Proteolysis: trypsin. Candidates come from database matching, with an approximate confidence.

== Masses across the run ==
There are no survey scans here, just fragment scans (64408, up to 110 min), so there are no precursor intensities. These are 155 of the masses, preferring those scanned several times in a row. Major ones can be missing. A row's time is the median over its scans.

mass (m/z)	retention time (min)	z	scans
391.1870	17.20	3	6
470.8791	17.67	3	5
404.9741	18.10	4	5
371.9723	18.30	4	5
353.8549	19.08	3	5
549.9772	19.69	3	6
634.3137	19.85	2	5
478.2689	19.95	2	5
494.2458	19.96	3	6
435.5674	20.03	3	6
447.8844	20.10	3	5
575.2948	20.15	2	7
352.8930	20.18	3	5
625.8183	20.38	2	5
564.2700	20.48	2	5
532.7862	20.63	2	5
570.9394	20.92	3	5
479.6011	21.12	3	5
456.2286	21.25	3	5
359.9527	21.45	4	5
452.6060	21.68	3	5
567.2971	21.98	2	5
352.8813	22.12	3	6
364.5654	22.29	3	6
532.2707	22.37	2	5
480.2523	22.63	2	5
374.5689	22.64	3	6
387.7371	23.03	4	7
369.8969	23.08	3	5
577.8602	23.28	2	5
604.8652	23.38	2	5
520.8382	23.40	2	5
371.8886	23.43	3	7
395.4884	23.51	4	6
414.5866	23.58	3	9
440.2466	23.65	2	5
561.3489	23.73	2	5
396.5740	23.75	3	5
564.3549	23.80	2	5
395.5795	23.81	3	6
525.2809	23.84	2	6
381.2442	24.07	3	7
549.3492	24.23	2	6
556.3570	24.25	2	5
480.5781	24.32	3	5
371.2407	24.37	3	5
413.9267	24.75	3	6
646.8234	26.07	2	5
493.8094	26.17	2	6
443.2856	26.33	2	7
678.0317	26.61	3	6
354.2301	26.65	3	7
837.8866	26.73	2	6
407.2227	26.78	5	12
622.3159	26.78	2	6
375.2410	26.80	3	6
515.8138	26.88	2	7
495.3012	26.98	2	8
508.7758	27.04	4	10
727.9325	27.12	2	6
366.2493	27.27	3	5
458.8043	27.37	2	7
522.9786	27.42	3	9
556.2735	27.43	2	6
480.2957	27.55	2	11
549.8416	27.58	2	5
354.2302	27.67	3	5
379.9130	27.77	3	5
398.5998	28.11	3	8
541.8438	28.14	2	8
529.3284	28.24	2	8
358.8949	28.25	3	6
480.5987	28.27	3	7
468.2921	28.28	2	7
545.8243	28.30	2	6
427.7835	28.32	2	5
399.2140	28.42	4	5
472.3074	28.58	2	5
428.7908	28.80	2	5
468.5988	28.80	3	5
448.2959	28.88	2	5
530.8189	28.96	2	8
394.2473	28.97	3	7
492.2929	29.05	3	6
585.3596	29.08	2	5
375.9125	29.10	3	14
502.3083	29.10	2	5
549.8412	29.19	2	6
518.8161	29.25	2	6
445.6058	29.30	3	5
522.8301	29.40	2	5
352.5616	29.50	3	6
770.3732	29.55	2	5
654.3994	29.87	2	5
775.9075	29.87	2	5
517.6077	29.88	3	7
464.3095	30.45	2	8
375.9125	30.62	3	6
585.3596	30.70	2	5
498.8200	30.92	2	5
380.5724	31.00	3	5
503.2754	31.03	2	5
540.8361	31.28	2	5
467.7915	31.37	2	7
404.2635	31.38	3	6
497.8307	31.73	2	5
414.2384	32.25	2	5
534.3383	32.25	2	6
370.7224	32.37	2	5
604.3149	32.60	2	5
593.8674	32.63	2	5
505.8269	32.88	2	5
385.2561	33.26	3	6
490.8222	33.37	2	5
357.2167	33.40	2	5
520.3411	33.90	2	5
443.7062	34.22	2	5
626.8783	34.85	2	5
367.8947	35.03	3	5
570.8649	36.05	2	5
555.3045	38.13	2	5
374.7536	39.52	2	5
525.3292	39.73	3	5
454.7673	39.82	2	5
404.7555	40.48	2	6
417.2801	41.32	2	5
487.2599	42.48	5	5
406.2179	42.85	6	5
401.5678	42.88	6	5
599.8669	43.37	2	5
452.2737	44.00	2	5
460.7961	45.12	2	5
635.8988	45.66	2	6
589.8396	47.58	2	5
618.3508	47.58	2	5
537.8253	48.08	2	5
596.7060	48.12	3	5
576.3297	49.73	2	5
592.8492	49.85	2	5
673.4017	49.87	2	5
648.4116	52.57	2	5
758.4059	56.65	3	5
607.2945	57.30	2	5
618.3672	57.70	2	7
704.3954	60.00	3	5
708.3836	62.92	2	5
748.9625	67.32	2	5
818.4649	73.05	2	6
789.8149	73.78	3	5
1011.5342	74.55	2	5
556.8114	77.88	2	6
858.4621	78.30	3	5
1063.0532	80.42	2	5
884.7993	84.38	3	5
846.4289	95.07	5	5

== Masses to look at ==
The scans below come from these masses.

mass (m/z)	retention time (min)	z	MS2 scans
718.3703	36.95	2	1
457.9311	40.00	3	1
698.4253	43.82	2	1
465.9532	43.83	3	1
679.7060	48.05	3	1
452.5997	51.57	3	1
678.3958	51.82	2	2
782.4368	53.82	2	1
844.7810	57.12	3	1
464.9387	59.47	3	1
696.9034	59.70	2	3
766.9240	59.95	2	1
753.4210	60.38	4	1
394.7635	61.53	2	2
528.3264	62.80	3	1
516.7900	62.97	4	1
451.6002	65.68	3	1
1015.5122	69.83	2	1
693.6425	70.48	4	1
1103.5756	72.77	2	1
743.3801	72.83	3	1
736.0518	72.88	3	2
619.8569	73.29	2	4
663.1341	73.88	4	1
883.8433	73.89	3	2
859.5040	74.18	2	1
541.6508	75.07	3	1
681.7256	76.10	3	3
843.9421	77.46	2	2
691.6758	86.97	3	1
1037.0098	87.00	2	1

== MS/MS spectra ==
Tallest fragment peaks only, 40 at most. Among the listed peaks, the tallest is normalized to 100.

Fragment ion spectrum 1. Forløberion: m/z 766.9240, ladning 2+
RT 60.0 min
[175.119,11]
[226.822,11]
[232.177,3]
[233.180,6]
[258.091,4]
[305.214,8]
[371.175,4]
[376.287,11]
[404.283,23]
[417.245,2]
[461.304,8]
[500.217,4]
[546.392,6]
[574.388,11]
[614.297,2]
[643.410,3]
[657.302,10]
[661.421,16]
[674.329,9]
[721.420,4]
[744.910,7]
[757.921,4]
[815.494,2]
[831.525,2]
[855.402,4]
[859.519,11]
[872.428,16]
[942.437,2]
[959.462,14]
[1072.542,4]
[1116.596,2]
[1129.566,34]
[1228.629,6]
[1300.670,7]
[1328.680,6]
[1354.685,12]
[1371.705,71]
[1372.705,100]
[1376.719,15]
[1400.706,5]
Peaks accounted for:
mz,ion
175.12,y_1 +R
417.25,y_3 +LE
674.33,y_5 +PC[Carbamidomethyl]
872.43,y_7 +PT
959.46,y_8 +S
1072.54,y_9 +L
1129.57,y_10 +G
404.28,b_1 +[TMTpro]-V
461.30,b_2 +G
574.39,b_3 +L
661.42,b_4 +S
859.52,b_6 +PT
1116.60,b_8 +PC[Carbamidomethyl]
657.30,y_5-NH3
855.40,y_7-NH3
942.44,y_8-NH3
643.41,b_4-H2O
376.29,a_1
546.39,a_3
831.53,a_6
757.92,precursor-H2O(2+)
258.09,internal PC[Carbamidomethyl]
371.18,internal PC[Carbamidomethyl]L
500.22,internal PC[Carbamidomethyl]LE
305.21,cleaved tag
Sequence: [TMTpro]-VGLSPTPC[Carbamidomethyl]LER
Certainty: 99%

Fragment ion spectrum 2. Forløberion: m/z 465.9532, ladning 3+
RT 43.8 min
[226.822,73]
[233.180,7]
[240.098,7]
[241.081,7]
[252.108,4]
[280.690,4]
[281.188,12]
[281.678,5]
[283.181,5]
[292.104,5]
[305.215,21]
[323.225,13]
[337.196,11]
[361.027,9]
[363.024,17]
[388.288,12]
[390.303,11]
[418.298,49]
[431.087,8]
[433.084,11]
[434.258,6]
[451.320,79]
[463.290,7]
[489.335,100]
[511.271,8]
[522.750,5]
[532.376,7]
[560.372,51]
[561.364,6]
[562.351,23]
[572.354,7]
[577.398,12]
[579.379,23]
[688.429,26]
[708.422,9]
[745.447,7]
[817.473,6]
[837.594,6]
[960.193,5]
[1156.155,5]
Peaks accounted for:
mz,ion
451.32,y_1 +K[TMTpro]
579.38,y_2 +Q
708.42,y_3 +E
418.30,b_1 +[TMTpro]-L
489.34,b_2 +A
560.37,b_3 +A
688.43,b_4 +Q
817.47,b_5 +E
561.36,y_2-H2O
562.35,y_2-NH3
281.68,y_2-NH3(2+)
390.30,a_1
532.38,a_3
305.22,cleaved tag
Sequence: [TMTpro]-LAAQEQK[TMTpro]
Certainty: 99%

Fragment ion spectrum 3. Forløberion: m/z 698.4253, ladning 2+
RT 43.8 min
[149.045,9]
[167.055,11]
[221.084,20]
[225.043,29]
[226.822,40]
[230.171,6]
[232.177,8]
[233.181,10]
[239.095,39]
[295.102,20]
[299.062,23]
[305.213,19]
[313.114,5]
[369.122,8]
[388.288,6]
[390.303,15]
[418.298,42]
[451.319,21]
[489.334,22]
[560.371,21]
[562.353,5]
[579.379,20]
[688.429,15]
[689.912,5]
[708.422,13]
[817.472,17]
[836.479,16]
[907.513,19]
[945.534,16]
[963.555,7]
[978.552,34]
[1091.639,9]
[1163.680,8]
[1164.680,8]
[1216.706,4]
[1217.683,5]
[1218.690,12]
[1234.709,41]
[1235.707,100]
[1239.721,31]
Same neutral mass as scan 2, in a different charge state and at about the same time. The peaks in common include scan 2's b_1, b_2, b_3, b_4, b_5, y_1, y_2 and y_3.
Peaks accounted for:
mz,ion
451.32,y_1 +K[TMTpro]
579.38,y_2 +Q
708.42,y_3 +E
836.48,y_4 +Q
907.51,y_5 +A
978.55,y_6 +A
418.30,b_1 +[TMTpro]-L
489.33,b_2 +A
560.37,b_3 +A
688.43,b_4 +Q
817.47,b_5 +E
945.53,b_6 +Q
562.35,y_2-NH3
390.30,a_1
689.91,precursor-NH3(2+)
305.21,cleaved tag
Sequence: [TMTpro]-LAAQEQK[TMTpro]
Certainty: 99%

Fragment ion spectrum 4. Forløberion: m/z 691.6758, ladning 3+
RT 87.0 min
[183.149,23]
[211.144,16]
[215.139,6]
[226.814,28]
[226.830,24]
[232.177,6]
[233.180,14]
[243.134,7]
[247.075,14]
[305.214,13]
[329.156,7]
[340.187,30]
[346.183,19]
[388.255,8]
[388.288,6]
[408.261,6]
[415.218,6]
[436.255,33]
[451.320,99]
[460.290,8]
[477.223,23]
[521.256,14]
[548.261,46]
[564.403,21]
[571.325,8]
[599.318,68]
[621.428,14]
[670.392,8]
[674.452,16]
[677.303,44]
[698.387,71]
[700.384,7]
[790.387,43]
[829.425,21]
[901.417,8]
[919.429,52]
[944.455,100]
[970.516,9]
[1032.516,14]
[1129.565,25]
Peaks accounted for:
mz,ion
346.18,y_3 +GNR
477.22,y_4 +M
548.26,y_5 +A
677.30,y_6 +E
790.39,y_7 +L
919.43,y_8 +E
1032.52,y_9 +L
1129.57,y_10 +P
436.26,b_1 +[TMTpro]-M
599.32,b_2 +Y
698.39,b_3 +V
829.43,b_4 +M
944.46,b_5 +D
329.16,y_3-NH3
901.42,y_8-H2O
408.26,a_1
571.33,a_2
670.39,a_3
183.15,internal PL-CO
211.14,internal PL
215.14,internal LE-CO
243.13,internal LE
247.08,internal MD
340.19,internal PLE
305.21,cleaved tag
Sequence: [TMTpro]-MYVMDPLELEAMGNR
Certainty: 99%

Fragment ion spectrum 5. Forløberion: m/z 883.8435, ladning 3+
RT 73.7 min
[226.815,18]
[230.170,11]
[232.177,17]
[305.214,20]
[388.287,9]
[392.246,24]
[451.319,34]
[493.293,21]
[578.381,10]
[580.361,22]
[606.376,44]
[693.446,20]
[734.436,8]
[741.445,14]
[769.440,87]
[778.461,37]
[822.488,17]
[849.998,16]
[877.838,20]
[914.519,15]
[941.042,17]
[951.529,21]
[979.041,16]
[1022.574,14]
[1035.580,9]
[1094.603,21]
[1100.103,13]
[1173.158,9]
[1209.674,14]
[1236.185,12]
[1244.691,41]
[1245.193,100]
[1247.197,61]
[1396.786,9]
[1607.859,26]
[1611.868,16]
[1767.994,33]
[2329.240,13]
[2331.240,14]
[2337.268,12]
Peaks accounted for:
mz,ion
451.32,y_1 +K[TMTpro]
580.36,y_2 +E
693.45,y_3 +L
822.49,y_4 +E
951.53,y_5 +E
778.46,y_8(2+) +TAK[TMTpro]
1767.99,y_10 +PD
941.04,y_11(2+) +L
1022.57,y_12(2+) +Y
392.25,b_1 +[TMTpro]-S
493.29,b_2 +T
606.38,b_3 +L
769.44,b_4 +Y
1094.60,b_7 +LPD
850.00,b_10(2+) +TAK[TMTpro]
914.52,b_11(2+) +E
979.04,b_12(2+) +E
1035.58,b_13(2+) +L
1100.10,b_14(2+) +E
578.38,a_3
741.45,a_4
877.84,precursor-H2O(3+)
734.44,internal TAK[TMTpro]E
305.21,cleaved tag
Sequence: [TMTpro]-STLYLPDTAK[TMTpro]EELEK[TMTpro]
Certainty: 99%

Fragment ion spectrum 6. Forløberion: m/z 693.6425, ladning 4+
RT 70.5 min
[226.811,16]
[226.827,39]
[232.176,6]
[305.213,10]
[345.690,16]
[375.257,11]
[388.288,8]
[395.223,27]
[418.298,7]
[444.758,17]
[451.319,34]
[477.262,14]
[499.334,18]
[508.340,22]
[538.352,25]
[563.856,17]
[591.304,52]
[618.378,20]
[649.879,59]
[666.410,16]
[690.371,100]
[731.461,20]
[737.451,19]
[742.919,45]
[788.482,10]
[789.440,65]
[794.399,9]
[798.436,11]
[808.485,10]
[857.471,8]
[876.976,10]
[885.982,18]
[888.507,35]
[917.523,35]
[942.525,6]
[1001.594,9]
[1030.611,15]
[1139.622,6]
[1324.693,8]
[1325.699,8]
Peaks accounted for:
mz,ion
451.32,y_1 +K[TMTpro]
508.34,y_2 +G
499.33,y_4(2+) +GK[TMTpro]
563.86,y_5(2+) +E
649.88,y_7(2+) +GD
742.92,y_8(2+) +W
857.47,y_10(2+) +TQ
885.98,y_11(2+) +G
942.53,y_12(2+) +L
477.26,b_2 +[TMTpro]-GN[Deamidated]
591.30,b_3 +N
690.37,b_4 +V
789.44,b_5 +V
888.51,b_6 +V
1001.59,b_7 +L
798.44,y_9-NH3(2+)
876.98,y_11-H2O(2+)
305.21,cleaved tag
Sequence: [TMTpro]-GN[Deamidated]NVVVLGTQWGDEGK[TMTpro]GK[TMTpro]
Certainty: 90%

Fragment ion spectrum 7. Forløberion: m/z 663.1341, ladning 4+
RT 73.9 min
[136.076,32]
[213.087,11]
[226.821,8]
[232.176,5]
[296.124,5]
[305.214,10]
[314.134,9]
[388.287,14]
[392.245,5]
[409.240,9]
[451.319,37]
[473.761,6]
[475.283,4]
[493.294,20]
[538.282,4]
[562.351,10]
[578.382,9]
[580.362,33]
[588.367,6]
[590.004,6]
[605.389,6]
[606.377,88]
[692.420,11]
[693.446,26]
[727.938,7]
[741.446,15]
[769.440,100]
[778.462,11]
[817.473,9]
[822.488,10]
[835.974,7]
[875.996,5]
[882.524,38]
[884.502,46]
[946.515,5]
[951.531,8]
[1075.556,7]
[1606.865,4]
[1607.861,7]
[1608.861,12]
Same neutral mass as scan 5, at another charge and at about the same time. The peaks in common include that scan's b_3, b_4, y_1, y_2, y_3, y_4, y_5 and y_8(2+).
Peaks accounted for:
mz,ion
451.32,y_1 +K[TMTpro]
580.36,y_2 +E
693.45,y_3 +L
822.49,y_4 +E
951.53,y_5 +E
692.42,y_6(2+) +K[TMTpro]
727.94,y_7(2+) +A
778.46,y_8(2+) +T
835.97,y_9(2+) +D
884.50,y_10(2+) +P
590.00,y_10(3+)
392.25,b_1 +[TMTpro]-S
493.29,b_2 +T
606.38,b_3 +L
769.44,b_4 +Y
882.52,b_5 +L
562.35,y_2-H2O
876.00,y_10-NH3(2+)
475.28,b_2-H2O
588.37,b_3-H2O
578.38,a_3
741.45,a_4
213.09,internal PD
296.12,internal PDT-H2O
314.13,internal PDT
605.39,internal TAK[TMTpro]
817.47,internal PDTAK[TMTpro]
946.52,internal PDTAK[TMTpro]E
136.08,imm Y
305.21,cleaved tag
Sequence: [TMTpro]-STLYLPDTAK[TMTpro]EELEK[TMTpro]
Certainty: 99%

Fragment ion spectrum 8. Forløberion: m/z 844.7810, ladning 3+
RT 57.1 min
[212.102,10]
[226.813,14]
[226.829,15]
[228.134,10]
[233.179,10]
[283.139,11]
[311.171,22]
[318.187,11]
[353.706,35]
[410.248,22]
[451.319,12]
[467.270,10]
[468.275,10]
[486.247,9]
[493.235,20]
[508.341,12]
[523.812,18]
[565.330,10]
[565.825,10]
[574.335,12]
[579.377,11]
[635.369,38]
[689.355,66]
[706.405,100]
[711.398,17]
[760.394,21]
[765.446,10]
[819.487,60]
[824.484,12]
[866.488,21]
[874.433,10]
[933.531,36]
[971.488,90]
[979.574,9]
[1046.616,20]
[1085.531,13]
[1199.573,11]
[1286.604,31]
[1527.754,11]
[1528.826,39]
Peaks accounted for:
mz,ion
493.24,y_5
689.36,y_7 +PV
760.39,y_8 +A
874.43,y_9 +N
971.49,y_10 +P
486.25,y_10(2+)
1085.53,y_11 +N
1199.57,y_12 +N
1286.60,y_13 +S
635.37,b_3 +[TMTpro]-TTQ
706.41,b_4 +A
819.49,b_5 +I
933.53,b_6 +N
1046.62,b_7 +L
212.10,internal NP
228.13,internal IN
283.14,internal PNA
Sequence: [TMTpro]-TTQAINLTVSNNPNAPVGSSSR
Certainty: 99%
Likely co-fragmented peptide: [TMTpro]-YTAAITGAEGK[TMTpro] [z=2] - y_1 451.32, y_2 508.34, b_4 711.40, y_5 765.45, b_5 824.48, y_6 866.49, y_7 979.57

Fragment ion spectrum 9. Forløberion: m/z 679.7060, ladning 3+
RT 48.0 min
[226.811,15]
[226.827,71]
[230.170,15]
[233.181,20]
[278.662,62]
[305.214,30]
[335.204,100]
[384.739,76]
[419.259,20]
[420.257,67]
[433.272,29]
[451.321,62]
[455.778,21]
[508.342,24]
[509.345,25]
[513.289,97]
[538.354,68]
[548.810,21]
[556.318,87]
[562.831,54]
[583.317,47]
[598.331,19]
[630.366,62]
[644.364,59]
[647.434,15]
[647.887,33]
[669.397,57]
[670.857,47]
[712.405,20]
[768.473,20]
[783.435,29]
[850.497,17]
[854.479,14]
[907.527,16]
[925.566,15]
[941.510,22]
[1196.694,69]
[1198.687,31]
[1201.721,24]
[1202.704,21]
Peaks accounted for:
mz,ion
451.32,y_1 +K[TMTpro]
538.35,y_2 +S
783.44,y_4 +NM
854.48,y_5 +A
941.51,y_6 +S
419.26,b_1 +[TMTpro]-N
556.32,b_2 +H
278.66,b_2(2+)
669.40,b_3 +L
335.20,b_3(2+)
768.47,b_4 +V
384.74,b_4(2+)
420.26,b_5(2+) +A
455.78,b_6(2+) +A
513.29,b_7(2+) +D
548.81,b_8(2+) +A
583.32,b_9-H2O(2+)
305.21,cleaved tag
Sequence: [TMTpro]-NHLVAADASANMSK[TMTpro]
Certainty: 99%

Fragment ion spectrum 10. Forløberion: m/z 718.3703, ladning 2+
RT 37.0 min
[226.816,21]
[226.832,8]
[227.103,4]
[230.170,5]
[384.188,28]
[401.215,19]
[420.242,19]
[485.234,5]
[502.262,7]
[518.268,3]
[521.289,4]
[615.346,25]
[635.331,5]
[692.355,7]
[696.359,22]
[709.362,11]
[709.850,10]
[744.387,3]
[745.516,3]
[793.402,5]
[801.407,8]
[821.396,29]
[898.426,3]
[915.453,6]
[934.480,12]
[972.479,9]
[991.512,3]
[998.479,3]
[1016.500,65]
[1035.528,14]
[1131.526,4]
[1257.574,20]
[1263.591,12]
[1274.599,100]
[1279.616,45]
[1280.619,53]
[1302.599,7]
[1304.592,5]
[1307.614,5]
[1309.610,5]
Peaks accounted for:
mz,ion
401.22,y_3 +PER
502.26,y_4 +T
615.35,y_5 +L
744.39,y_6 +E
801.41,y_7 +G
915.45,y_8 +N
1016.50,y_9 +T
420.24,b_1 +[TMTpro]-D
521.29,b_2 +T
635.33,b_3 +N
692.36,b_4 +G
821.40,b_5 +E
934.48,b_6 +L
1035.53,b_7 +T
384.19,y_3-NH3
485.23,y_4-NH3
898.43,y_8-NH3
793.40,a_5
709.36,precursor-H2O(2+)
227.10,internal PE
Sequence: [TMTpro]-DTNGELTPER
Certainty: 99%

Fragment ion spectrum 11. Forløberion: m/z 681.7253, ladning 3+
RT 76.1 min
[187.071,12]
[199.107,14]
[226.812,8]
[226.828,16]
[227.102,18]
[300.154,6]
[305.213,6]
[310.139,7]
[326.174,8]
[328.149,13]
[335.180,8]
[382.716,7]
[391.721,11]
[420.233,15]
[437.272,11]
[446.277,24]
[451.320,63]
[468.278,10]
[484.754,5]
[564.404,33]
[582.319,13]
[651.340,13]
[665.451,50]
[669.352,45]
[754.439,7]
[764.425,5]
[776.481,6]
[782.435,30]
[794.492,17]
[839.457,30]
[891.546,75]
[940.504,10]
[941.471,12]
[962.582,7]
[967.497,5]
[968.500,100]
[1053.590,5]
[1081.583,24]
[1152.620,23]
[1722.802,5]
Peaks accounted for:
mz,ion
451.32,y_1 +K[TMTpro]
564.40,y_2 +L
665.45,y_3 +T
794.49,y_4 +E
891.55,y_5 +P
446.28,y_5(2+)
962.58,y_6 +A
468.28,b_1 +[TMTpro]-Y
582.32,b_2 +N
669.35,b_3 +S
782.44,b_4 +L
839.46,b_5 +G
968.50,b_6 +E
1081.58,b_7 +L
1152.62,b_8 +A
776.48,y_4-H2O
437.27,y_5-H2O(2+)
651.34,b_3-H2O
764.43,b_4-H2O
754.44,a_4
940.50,a_6
1053.59,a_7
187.07,internal GE
199.11,internal PE-CO
227.10,internal PE
300.15,internal LGE
310.14,internal PET-H2O
328.15,internal PET
305.21,cleaved tag
Sequence: [TMTpro]-YNSLGELAPETLK[TMTpro]
Certainty: 99%

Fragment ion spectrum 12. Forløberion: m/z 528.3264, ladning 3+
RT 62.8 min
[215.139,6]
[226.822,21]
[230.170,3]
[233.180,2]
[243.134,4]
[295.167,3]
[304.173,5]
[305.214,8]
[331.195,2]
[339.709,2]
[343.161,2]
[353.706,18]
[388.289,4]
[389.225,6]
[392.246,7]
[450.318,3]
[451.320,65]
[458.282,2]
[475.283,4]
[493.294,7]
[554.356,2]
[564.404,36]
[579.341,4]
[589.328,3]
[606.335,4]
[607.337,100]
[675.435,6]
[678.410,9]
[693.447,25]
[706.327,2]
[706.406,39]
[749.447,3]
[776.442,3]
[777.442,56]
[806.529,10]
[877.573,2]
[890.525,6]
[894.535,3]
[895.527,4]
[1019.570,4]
Peaks accounted for:
mz,ion
451.32,y_1 +K[TMTpro]
564.40,y_2 +I
693.45,y_3 +E
806.53,y_4 +I
877.57,y_5 +A
392.25,b_1 +[TMTpro]-S
493.29,b_2 +T
607.34,b_3 +N
706.41,b_4 +V
777.44,b_5 +A
890.53,b_6 +I
1019.57,b_7 +E
675.44,y_3-H2O
475.28,b_2-H2O
589.33,b_3-H2O
579.34,a_3
678.41,a_4
749.45,a_5
215.14,internal IE-CO
243.13,internal IE
305.21,cleaved tag
Sequence: [TMTpro]-STNVAIEIK[TMTpro]
Certainty: 99%

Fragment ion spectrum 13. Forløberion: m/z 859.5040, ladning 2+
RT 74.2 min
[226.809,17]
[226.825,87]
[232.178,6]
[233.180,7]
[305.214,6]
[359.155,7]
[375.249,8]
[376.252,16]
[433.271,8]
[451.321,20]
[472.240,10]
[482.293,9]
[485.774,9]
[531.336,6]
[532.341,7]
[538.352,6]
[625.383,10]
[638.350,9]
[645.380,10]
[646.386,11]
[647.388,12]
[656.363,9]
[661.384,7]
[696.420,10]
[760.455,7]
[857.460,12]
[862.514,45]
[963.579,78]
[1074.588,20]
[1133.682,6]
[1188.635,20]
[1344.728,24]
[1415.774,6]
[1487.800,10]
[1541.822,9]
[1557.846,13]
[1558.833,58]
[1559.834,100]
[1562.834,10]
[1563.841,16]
Peaks accounted for:
mz,ion
451.32,y_1 +K[TMTpro]
538.35,y_2 +S
625.38,y_3 +S
696.42,y_4 +A
963.58,y_7 +PGI
482.29,y_7(2+)
1133.68,y_9 +AV
359.16,b_4
472.24,b_5 +L
656.36,b_7 +LA
638.35,b_7-H2O
305.21,cleaved tag
Sequence: TGAELLAVPGIASSK[TMTpro]
Certainty: 99%

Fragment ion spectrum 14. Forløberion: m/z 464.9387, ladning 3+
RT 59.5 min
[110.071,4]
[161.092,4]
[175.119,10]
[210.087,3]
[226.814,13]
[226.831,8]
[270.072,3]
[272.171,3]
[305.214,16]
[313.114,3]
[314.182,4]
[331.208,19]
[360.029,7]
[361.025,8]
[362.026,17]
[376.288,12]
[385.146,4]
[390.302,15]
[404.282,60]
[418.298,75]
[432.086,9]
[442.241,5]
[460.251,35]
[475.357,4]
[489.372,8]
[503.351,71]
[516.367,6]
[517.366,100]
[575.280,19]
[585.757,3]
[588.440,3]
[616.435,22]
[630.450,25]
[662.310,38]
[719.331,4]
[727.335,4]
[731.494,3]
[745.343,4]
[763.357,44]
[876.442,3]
Peaks accounted for:
mz,ion
175.12,y_1 +R
331.21,y_3 +GV
460.25,y_4 +E
575.28,y_5 +D
662.31,y_6 +S
763.36,y_7 +T
876.44,y_8 +I
418.30,b_1 +[TMTpro]-L
517.37,b_2 +V
630.45,b_3 +I
731.49,b_4 +T
314.18,y_3-NH3
442.24,y_4-H2O
745.34,y_7-H2O
390.30,a_1
489.37,a_2
305.21,cleaved tag
Sequence: [TMTpro]-LVITSDEGVR
Certainty: 99%

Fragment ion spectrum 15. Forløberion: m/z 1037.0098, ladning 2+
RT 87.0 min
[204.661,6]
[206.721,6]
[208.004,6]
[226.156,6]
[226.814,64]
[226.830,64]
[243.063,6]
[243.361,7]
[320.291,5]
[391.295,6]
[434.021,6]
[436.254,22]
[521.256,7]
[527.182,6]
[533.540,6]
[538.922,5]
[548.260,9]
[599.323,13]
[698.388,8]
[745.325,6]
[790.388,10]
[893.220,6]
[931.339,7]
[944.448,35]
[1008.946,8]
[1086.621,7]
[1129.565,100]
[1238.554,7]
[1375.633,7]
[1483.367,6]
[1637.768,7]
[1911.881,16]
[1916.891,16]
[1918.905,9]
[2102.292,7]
Same neutral mass as scan 4, in a different charge state and at about the same time. Shared peaks include that scan's b_1, b_2, b_3, b_5, y_5, y_7 and y_10.
Peaks accounted for:
mz,ion
548.26,y_5
790.39,y_7 +LE
1129.57,y_10 +PLE
1375.63,y_12 +MD
1637.77,y_14 +YV
436.25,b_1 +[TMTpro]-M
599.32,b_2 +Y
698.39,b_3 +V
944.45,b_5 +MD
Sequence: [TMTpro]-MYVMDPLELEAMGNR
Certainty: 90%

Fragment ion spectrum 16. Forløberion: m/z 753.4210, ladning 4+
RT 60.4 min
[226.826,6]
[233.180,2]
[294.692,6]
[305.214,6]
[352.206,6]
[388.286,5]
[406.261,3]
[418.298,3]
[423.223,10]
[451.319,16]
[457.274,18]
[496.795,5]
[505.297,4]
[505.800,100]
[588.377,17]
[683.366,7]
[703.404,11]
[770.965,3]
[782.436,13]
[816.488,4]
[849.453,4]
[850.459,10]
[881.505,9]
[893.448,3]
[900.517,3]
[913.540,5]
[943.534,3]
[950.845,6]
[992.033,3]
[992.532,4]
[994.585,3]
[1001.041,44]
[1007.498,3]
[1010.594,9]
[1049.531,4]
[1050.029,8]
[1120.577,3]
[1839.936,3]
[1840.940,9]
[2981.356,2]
Peaks accounted for:
mz,ion
451.32,y_1 +K[TMTpro]
588.38,y_2 +H
294.69,y_2(2+)
703.40,y_3 +D
352.21,y_3(2+)
816.49,y_4 +I
913.54,y_5 +P
457.27,y_5(2+)
1010.59,y_6 +P
505.80,y_6(2+)
406.26,b_1 +[TMTpro]-T
683.37,b_4 +YGG
782.44,b_5 +V
881.51,b_6 +V
994.59,b_7 +L
770.97,b_9(2+) +NK[TMTpro]
943.53,b_12(2+) +EES
1001.04,b_13(2+) +D
496.80,y_6-H2O(2+)
992.03,b_13-H2O(2+)
992.53,b_13-NH3(2+)
423.22,internal DPPI
305.21,cleaved tag
Sequence: [TMTpro]-TYGGVVLNK[TMTpro]EESDPPIDHK[TMTpro]
Certainty: 99%

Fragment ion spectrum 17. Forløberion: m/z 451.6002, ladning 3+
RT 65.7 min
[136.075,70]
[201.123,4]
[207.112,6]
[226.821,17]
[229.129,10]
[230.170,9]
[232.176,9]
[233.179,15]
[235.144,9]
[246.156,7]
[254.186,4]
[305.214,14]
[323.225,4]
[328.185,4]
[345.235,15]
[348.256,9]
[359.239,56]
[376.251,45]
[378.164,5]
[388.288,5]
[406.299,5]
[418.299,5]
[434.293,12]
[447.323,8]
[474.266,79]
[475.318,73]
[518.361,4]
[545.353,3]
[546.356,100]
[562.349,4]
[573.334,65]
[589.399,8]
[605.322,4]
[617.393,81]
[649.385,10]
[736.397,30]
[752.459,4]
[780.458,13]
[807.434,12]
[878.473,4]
Peaks accounted for:
mz,ion
246.16,y_2 +AR
359.24,y_3 +I
474.27,y_4 +D
573.33,y_5 +V
736.40,y_6 +Y
807.43,y_7 +A
878.47,y_8 +A
376.25,b_1 +[TMTpro]-A
475.32,b_2 +V
546.36,b_3 +A
617.39,b_4 +A
780.46,b_5 +Y
229.13,y_2-NH3
348.26,a_1
447.32,a_2
518.36,a_3
589.40,a_4
752.46,a_5
328.19,internal VDI
378.16,internal YVD
136.08,imm Y
305.21,cleaved tag
Sequence: [TMTpro]-AVAAYVDIAR
Certainty: 99%

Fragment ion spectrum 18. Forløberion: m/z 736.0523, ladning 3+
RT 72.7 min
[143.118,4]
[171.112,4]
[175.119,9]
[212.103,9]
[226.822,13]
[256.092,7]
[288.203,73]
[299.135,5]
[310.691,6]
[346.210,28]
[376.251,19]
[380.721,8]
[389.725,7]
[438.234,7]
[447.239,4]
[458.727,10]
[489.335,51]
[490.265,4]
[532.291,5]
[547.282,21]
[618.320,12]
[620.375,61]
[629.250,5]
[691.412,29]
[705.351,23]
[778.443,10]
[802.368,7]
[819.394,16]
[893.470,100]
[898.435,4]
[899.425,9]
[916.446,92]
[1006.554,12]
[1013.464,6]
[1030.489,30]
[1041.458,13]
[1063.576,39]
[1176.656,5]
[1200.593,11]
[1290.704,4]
Peaks accounted for:
mz,ion
175.12,y_1 +R
288.20,y_2 +I
490.27,y_4 +SD
547.28,y_5 +G
618.32,y_6 +A
705.35,y_7 +S
819.39,y_8 +N
916.45,y_9 +P
458.73,y_9(2+)
1030.49,y_10 +N
1200.59,y_12 +GL
376.25,b_1 +[TMTpro]-A
489.34,b_2 +I
620.38,b_3 +M
691.41,b_4 +A
778.44,b_5 +S
893.47,b_6 +D
1006.55,b_7 +L
1063.58,b_8 +G
1176.66,b_9 +L
1290.70,b_10 +N
802.37,y_8-NH3
898.44,y_9-H2O
899.43,y_9-NH3
1013.46,y_10-NH3
143.12,internal LG-CO
171.11,internal LG
212.10,internal NP
299.14,internal PNS
Sequence: [TMTpro]-AIMASDLGLNPNSAGSDIR
Certainty: 99%

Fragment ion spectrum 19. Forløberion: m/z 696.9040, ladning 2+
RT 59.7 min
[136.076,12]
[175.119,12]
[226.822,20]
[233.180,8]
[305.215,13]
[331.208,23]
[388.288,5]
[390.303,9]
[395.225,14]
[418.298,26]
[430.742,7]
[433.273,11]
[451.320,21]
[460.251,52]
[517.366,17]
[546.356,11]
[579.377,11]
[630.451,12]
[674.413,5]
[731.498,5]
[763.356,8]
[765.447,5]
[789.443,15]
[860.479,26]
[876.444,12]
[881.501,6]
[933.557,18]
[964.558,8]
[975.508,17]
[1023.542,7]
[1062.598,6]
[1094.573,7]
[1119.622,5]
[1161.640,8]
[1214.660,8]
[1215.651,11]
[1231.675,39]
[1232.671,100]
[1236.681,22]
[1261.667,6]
The same neutral mass as scan 14, at another charge and at about the same time. Recurring here: scan 14's b_2, b_3, b_4, y_1, y_3, y_4, y_7 and y_8.
Peaks accounted for:
mz,ion
175.12,y_1 +R
331.21,y_3 +GV
460.25,y_4 +E
763.36,y_7 +TSD
876.44,y_8 +I
975.51,y_9 +V
418.30,b_1 +[TMTpro]-L
517.37,b_2 +V
630.45,b_3 +I
731.50,b_4 +T
933.56,b_6 +SD
1062.60,b_7 +E
1119.62,b_8 +G
390.30,a_1
305.22,cleaved tag
Sequence: [TMTpro]-LVITSDEGVR
Certainty: 99%

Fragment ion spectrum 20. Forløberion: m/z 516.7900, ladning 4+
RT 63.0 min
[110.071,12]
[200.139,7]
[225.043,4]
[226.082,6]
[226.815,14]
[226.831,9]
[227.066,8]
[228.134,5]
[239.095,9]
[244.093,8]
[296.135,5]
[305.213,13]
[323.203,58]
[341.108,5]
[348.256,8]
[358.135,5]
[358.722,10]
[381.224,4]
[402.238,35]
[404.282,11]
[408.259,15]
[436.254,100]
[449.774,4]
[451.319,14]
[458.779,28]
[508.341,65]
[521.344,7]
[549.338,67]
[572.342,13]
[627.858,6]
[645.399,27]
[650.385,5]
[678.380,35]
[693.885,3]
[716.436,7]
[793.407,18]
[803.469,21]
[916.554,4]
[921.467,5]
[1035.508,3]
Peaks accounted for:
mz,ion
451.32,y_1 +K[TMTpro]
508.34,y_2 +G
645.40,y_3 +H
323.20,y_3(2+)
716.44,y_4 +A
358.72,y_4(2+)
803.47,y_5 +S
402.24,y_5(2+)
916.55,y_6 +I
458.78,y_6(2+)
572.34,y_8(2+) +NL
693.89,y_10(2+) +DQ
436.25,b_1 +[TMTpro]-M
549.34,b_2 +L
678.38,b_3 +E
793.41,b_4 +D
921.47,b_5 +Q
1035.51,b_6 +N
449.77,y_6-H2O(2+)
627.86,y_9-NH3(2+)
408.26,a_1
521.34,a_2
650.39,a_3
200.14,internal NL-CO
228.13,internal NL
244.09,internal DQ
296.14,internal SAH
358.14,internal DQN
110.07,imm H
305.21,cleaved tag
Sequence: [TMTpro]-MLEDQNLISAHGK[TMTpro]
Certainty: 99%

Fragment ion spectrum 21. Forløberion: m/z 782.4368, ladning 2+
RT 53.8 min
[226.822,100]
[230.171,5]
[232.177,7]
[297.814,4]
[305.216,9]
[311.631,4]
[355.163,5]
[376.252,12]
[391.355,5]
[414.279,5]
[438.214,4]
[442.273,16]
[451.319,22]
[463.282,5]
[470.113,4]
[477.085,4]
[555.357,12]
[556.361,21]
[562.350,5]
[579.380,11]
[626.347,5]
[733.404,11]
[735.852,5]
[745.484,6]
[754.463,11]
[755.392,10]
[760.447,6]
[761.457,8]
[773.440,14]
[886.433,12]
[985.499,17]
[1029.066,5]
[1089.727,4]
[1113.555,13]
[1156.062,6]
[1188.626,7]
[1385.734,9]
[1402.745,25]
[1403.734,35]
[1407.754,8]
Peaks accounted for:
mz,ion
451.32,y_1 +K[TMTpro]
579.38,y_2 +Q
1188.63,y_7
376.25,b_1 +[TMTpro]-A
463.28,b_2 +S
626.35,b_3 +Y
755.39,b_4 +E
886.43,b_5 +M
985.50,b_6 +V
1113.56,b_7 +Q
562.35,y_2-NH3
773.44,precursor-H2O(2+)
305.22,cleaved tag
Sequence: [TMTpro]-ASYEMVQK[TMTpro]
Certainty: 99%

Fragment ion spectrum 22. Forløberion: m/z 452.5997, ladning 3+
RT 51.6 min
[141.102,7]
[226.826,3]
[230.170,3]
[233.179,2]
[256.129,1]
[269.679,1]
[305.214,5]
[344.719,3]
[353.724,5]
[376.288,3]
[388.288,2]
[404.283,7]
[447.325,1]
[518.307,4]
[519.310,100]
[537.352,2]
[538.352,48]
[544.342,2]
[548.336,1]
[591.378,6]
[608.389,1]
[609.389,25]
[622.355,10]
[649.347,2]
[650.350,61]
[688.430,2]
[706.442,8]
Peaks accounted for:
mz,ion
538.35,y_2 +SK[TMTpro]
269.68,y_2(2+)
609.39,y_3 +A
706.44,y_4 +P
353.72,y_4(2+)
404.28,b_1 +[TMTpro]-V
519.31,b_2 +D
650.35,b_3 +M
591.38,y_3-H2O
688.43,y_4-H2O
344.72,y_4-H2O(2+)
376.29,a_1
622.36,a_3
256.13,internal PAS
305.21,cleaved tag
Sequence: [TMTpro]-VDMPASK[TMTpro]
Certainty: 99%

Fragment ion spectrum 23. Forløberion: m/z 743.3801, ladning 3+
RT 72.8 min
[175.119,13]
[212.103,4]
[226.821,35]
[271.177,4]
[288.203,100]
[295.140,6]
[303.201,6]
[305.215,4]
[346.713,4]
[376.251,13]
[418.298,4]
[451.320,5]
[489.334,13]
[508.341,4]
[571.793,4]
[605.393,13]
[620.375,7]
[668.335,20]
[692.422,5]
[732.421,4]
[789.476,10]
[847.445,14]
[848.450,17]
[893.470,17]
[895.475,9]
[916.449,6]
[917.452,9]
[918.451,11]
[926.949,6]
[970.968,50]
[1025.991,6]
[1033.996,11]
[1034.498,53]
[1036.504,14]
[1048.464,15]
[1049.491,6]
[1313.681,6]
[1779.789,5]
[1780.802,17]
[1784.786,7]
Peaks accounted for:
mz,ion
175.12,y_1 +R
288.20,y_2 +I
916.45,y_9
1313.68,y_13
926.95,y_18(2+)
376.25,b_1 +[TMTpro]-A
489.33,b_2 +I
620.38,b_3 +M
271.18,y_2-NH3
305.22,cleaved tag
Sequence: [TMTpro]-AIMASDLGLNPNSAGSDIR, carrying a sodium ion in place of a proton (+21.982 Da) at an undetermined site
Certainty: 40%

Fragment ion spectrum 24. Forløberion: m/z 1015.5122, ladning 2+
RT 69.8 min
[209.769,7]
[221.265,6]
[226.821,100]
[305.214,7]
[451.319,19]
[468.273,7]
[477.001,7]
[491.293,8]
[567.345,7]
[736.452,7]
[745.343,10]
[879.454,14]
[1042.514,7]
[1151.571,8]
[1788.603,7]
Peaks accounted for:
mz,ion
451.32,y_1 +K[TMTpro]
1151.57,y_6
491.29,b_1 +[TMTpro]-W
879.45,b_5
1042.51,b_6 +Y
305.21,cleaved tag
Sequence: [TMTpro]-WTATDYEMNYK[TMTpro]
Certainty: 90%

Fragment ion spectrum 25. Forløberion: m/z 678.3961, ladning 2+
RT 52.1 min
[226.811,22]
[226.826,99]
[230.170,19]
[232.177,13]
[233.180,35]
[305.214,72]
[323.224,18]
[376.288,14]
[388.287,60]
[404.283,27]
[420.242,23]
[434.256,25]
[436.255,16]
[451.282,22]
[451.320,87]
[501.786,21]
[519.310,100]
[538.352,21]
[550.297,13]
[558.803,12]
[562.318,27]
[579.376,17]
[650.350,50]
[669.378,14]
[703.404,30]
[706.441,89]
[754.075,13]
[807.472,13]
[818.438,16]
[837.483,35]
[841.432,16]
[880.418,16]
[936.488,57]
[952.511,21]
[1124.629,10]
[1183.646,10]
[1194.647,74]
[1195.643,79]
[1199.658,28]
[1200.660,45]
The same neutral mass as scan 22, at another charge. The peaks in common include scan 22's b_1, b_2, b_3, y_2 and y_4.
Peaks accounted for:
mz,ion
451.32,y_1 +K[TMTpro]
538.35,y_2 +S
706.44,y_4 +PA
837.48,y_5 +M
952.51,y_6 +D
404.28,b_1 +[TMTpro]-V
519.31,b_2 +D
650.35,b_3 +M
818.44,b_5 +PA
376.29,a_1
305.21,cleaved tag
Sequence: [TMTpro]-VDMPASK[TMTpro]
Certainty: 99%

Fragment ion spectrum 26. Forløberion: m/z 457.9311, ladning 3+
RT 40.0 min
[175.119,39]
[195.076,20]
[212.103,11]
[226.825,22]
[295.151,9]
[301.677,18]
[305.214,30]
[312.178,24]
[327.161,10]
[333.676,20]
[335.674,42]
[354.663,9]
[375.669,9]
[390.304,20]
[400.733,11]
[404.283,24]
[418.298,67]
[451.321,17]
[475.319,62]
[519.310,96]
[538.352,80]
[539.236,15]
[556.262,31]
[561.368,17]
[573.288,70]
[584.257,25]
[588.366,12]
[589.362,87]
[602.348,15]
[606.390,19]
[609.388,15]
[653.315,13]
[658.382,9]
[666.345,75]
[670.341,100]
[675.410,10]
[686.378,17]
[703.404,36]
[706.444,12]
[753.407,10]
Relative to scan 25, this peptide measures about 15.99 Da heavier. The peaks in common include scan 25's b_1, b_2, y_1, y_2 and y_4. Shifted by that mass: scan 25's b_3 to 666.35.
Peaks accounted for:
mz,ion
451.32,y_1 +K[TMTpro]
538.35,y_2 +S
609.39,y_3 +A
706.44,y_4 +P
404.28,b_1 +[TMTpro]-V
519.31,b_2 +D
666.35,b_3 +M[Oxidation]
602.35,b_3-CH4SO
305.21,cleaved tag
Sequence: [TMTpro]-VDM[Oxidation]PASK[TMTpro]
Certainty: 99%
Likely co-fragmented peptide: [TMTpro]-LGNNPNFHR [z=3] - y_1 175.12, y_2 312.18, b_2 475.32, y_4 573.29, b_3 589.36, y_5 670.34, b_4 703.40

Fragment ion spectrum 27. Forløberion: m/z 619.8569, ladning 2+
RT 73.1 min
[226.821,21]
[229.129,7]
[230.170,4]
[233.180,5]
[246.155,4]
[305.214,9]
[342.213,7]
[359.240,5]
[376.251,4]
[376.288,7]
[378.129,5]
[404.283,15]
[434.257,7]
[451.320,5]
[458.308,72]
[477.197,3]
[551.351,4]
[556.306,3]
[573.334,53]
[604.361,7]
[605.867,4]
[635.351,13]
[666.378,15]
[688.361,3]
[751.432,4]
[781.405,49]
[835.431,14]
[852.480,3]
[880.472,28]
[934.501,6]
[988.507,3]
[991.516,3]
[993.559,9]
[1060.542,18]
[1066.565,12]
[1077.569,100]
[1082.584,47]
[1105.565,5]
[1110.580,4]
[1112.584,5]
Peaks accounted for:
mz,ion
246.16,y_2 +AR
359.24,y_3 +L
458.31,y_4 +V
573.33,y_5 +D
688.36,y_6 +D
835.43,y_7 +F
404.28,b_1 +[TMTpro]-V
551.35,b_2 +F
666.38,b_3 +D
781.41,b_4 +D
880.47,b_5 +V
993.56,b_6 +L
229.13,y_2-NH3
342.21,y_3-NH3
556.31,y_5-NH3
376.29,a_1
852.48,a_5
378.13,internal FDD
477.20,internal FDDV
305.21,cleaved tag
Sequence: [TMTpro]-VFDDVLAR
Certainty: 65%
Could also be: [TMTpro]-VFDDVIAR - 35%
These differ only by I and L, which have the same mass.

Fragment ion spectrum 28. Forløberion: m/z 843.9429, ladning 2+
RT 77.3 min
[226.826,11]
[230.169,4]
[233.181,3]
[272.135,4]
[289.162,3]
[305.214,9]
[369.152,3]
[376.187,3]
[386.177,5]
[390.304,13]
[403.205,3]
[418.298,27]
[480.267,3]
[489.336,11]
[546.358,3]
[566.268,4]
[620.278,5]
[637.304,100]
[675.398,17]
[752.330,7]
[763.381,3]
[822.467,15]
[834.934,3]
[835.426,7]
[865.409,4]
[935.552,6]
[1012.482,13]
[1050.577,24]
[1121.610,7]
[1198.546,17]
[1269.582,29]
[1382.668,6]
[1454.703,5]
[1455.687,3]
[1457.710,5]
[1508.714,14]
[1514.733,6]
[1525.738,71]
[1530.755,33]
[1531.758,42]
Peaks accounted for:
mz,ion
289.16,y_2 +NR
403.21,y_3 +N
566.27,y_4 +Y
637.30,y_5 +A
752.33,y_6 +D
865.41,y_7 +L
1012.48,y_8 +F
1198.55,y_10 +GE
1269.58,y_11 +A
418.30,b_1 +[TMTpro]-L
489.34,b_2 +A
546.36,b_3 +G
675.40,b_4 +E
822.47,b_5 +F
935.55,b_6 +L
1050.58,b_7 +D
1121.61,b_8 +A
272.14,y_2-NH3
386.18,y_3-NH3
620.28,y_5-NH3
390.30,a_1
834.93,precursor-H2O(2+)
835.43,precursor-NH3(2+)
376.19,internal FLD
305.21,cleaved tag
Sequence: [TMTpro]-LAGEFLDAYNNR
Certainty: 99%

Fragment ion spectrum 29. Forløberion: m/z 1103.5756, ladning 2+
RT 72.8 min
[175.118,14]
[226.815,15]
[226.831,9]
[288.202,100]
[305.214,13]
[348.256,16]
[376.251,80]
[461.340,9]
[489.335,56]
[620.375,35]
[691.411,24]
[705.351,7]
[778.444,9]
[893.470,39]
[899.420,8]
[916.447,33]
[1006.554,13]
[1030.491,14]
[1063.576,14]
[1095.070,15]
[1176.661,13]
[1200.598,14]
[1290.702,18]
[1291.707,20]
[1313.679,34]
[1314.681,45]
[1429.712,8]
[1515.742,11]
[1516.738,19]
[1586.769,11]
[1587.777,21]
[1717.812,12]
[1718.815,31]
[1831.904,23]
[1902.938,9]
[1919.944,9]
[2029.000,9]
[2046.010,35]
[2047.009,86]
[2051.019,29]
The same neutral mass as scan 18, at another charge and at about the same time. The peaks in common include scan 18's b_9, b_10, y_1, y_2, y_7, y_9, y_10 and y_12.
Peaks accounted for:
mz,ion
175.12,y_1 +R
288.20,y_2 +I
705.35,y_7
916.45,y_9 +PN
1030.49,y_10 +N
1200.60,y_12 +GL
1313.68,y_13 +L
1515.74,y_15 +SD
1586.77,y_16 +A
1717.81,y_17 +M
376.25,b_1 +[TMTpro]-A
489.34,b_2 +I
620.38,b_3 +M
691.41,b_4 +A
778.44,b_5 +S
893.47,b_6 +D
1006.55,b_7 +L
1063.58,b_8 +G
1176.66,b_9 +L
1290.70,b_10 +N
899.42,y_9-NH3
348.26,a_1
461.34,a_2
1095.07,precursor-NH3(2+)
305.21,cleaved tag
1291.71,b_10 iso1
1314.68,y_13 iso1
1516.74,y_15 iso1
1587.78,y_16 iso1
Sequence: [TMTpro]-AIMASDLGLNPNSAGSDIR
Certainty: 99%

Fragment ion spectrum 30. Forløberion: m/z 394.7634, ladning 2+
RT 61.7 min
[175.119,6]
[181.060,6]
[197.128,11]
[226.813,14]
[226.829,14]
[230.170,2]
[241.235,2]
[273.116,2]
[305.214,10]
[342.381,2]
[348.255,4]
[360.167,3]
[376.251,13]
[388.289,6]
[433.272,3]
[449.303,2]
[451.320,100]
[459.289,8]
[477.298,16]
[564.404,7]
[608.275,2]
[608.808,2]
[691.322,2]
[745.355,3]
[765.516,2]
Peaks accounted for: no ion series assigned
Sequence: not identified

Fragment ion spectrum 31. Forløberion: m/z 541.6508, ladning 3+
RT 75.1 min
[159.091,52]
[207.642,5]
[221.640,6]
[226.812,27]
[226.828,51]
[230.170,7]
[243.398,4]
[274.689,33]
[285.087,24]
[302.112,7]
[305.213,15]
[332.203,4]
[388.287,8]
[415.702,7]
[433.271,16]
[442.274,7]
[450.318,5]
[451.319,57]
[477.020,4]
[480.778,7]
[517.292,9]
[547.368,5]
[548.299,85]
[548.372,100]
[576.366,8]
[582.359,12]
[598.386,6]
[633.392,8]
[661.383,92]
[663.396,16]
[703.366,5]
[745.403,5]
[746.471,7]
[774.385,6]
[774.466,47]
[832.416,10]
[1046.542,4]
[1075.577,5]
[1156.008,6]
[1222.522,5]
Peaks accounted for:
mz,ion
451.32,y_1 +K[TMTpro]
548.37,y_2 +P
274.69,y_2(2+)
663.40,y_3 +D
332.20,y_3(2+)
433.27,b_1 +[TMTpro]-Q
548.30,b_2 +D
661.38,b_3 +L
774.47,b_4 +L
1075.58,b_6 +WD
633.39,a_3
746.47,a_4
302.11,internal WD
159.09,imm W
305.21,cleaved tag
Sequence: [TMTpro]-QDLLWDPK[TMTpro]
Certainty: 98%

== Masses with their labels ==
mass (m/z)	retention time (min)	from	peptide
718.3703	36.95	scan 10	[TMTpro]-DTNGELTPER
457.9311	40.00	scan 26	[TMTpro]-VDM[Oxidation]PASK[TMTpro]
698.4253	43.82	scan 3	[TMTpro]-LAAQEQK[TMTpro]
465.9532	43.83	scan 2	[TMTpro]-LAAQEQK[TMTpro]
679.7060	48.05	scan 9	[TMTpro]-NHLVAADASANMSK[TMTpro]
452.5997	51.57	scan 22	[TMTpro]-VDMPASK[TMTpro]
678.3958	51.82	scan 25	[TMTpro]-VDMPASK[TMTpro]
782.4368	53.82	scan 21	[TMTpro]-ASYEMVQK[TMTpro]
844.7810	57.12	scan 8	[TMTpro]-TTQAINLTVSNNPNAPVGSSSR
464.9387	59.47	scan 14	[TMTpro]-LVITSDEGVR
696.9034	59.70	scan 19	[TMTpro]-LVITSDEGVR
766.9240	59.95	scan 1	[TMTpro]-VGLSPTPC[Carbamidomethyl]LER
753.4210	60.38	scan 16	[TMTpro]-TYGGVVLNK[TMTpro]EESDPPIDHK[TMTpro]
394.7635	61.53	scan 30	unknown
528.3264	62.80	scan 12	[TMTpro]-STNVAIEIK[TMTpro]
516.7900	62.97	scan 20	[TMTpro]-MLEDQNLISAHGK[TMTpro]
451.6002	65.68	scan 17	[TMTpro]-AVAAYVDIAR
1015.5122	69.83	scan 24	[TMTpro]-WTATDYEMNYK[TMTpro]
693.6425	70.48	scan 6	[TMTpro]-GN[Deamidated]NVVVLGTQWGDEGK[TMTpro]GK[TMTpro]
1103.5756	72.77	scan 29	[TMTpro]-AIMASDLGLNPNSAGSDIR
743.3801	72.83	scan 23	[TMTpro]-AIMASDLGLNPNSAGSDIR plus a sodium ion in place of a proton (+21.982 Da), site not determined (only a guess)
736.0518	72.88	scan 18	[TMTpro]-AIMASDLGLNPNSAGSDIR
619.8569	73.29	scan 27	[TMTpro]-VFDDVLAR (I or L uncertain)
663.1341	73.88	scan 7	[TMTpro]-STLYLPDTAK[TMTpro]EELEK[TMTpro]
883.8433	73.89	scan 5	[TMTpro]-STLYLPDTAK[TMTpro]EELEK[TMTpro]
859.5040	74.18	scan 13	TGAELLAVPGIASSK[TMTpro]
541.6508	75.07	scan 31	[TMTpro]-QDLLWDPK[TMTpro]
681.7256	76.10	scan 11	[TMTpro]-YNSLGELAPETLK[TMTpro]
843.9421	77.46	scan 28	[TMTpro]-LAGEFLDAYNNR
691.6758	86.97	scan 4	[TMTpro]-MYVMDPLELEAMGNR
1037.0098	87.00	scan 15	[TMTpro]-MYVMDPLELEAMGNR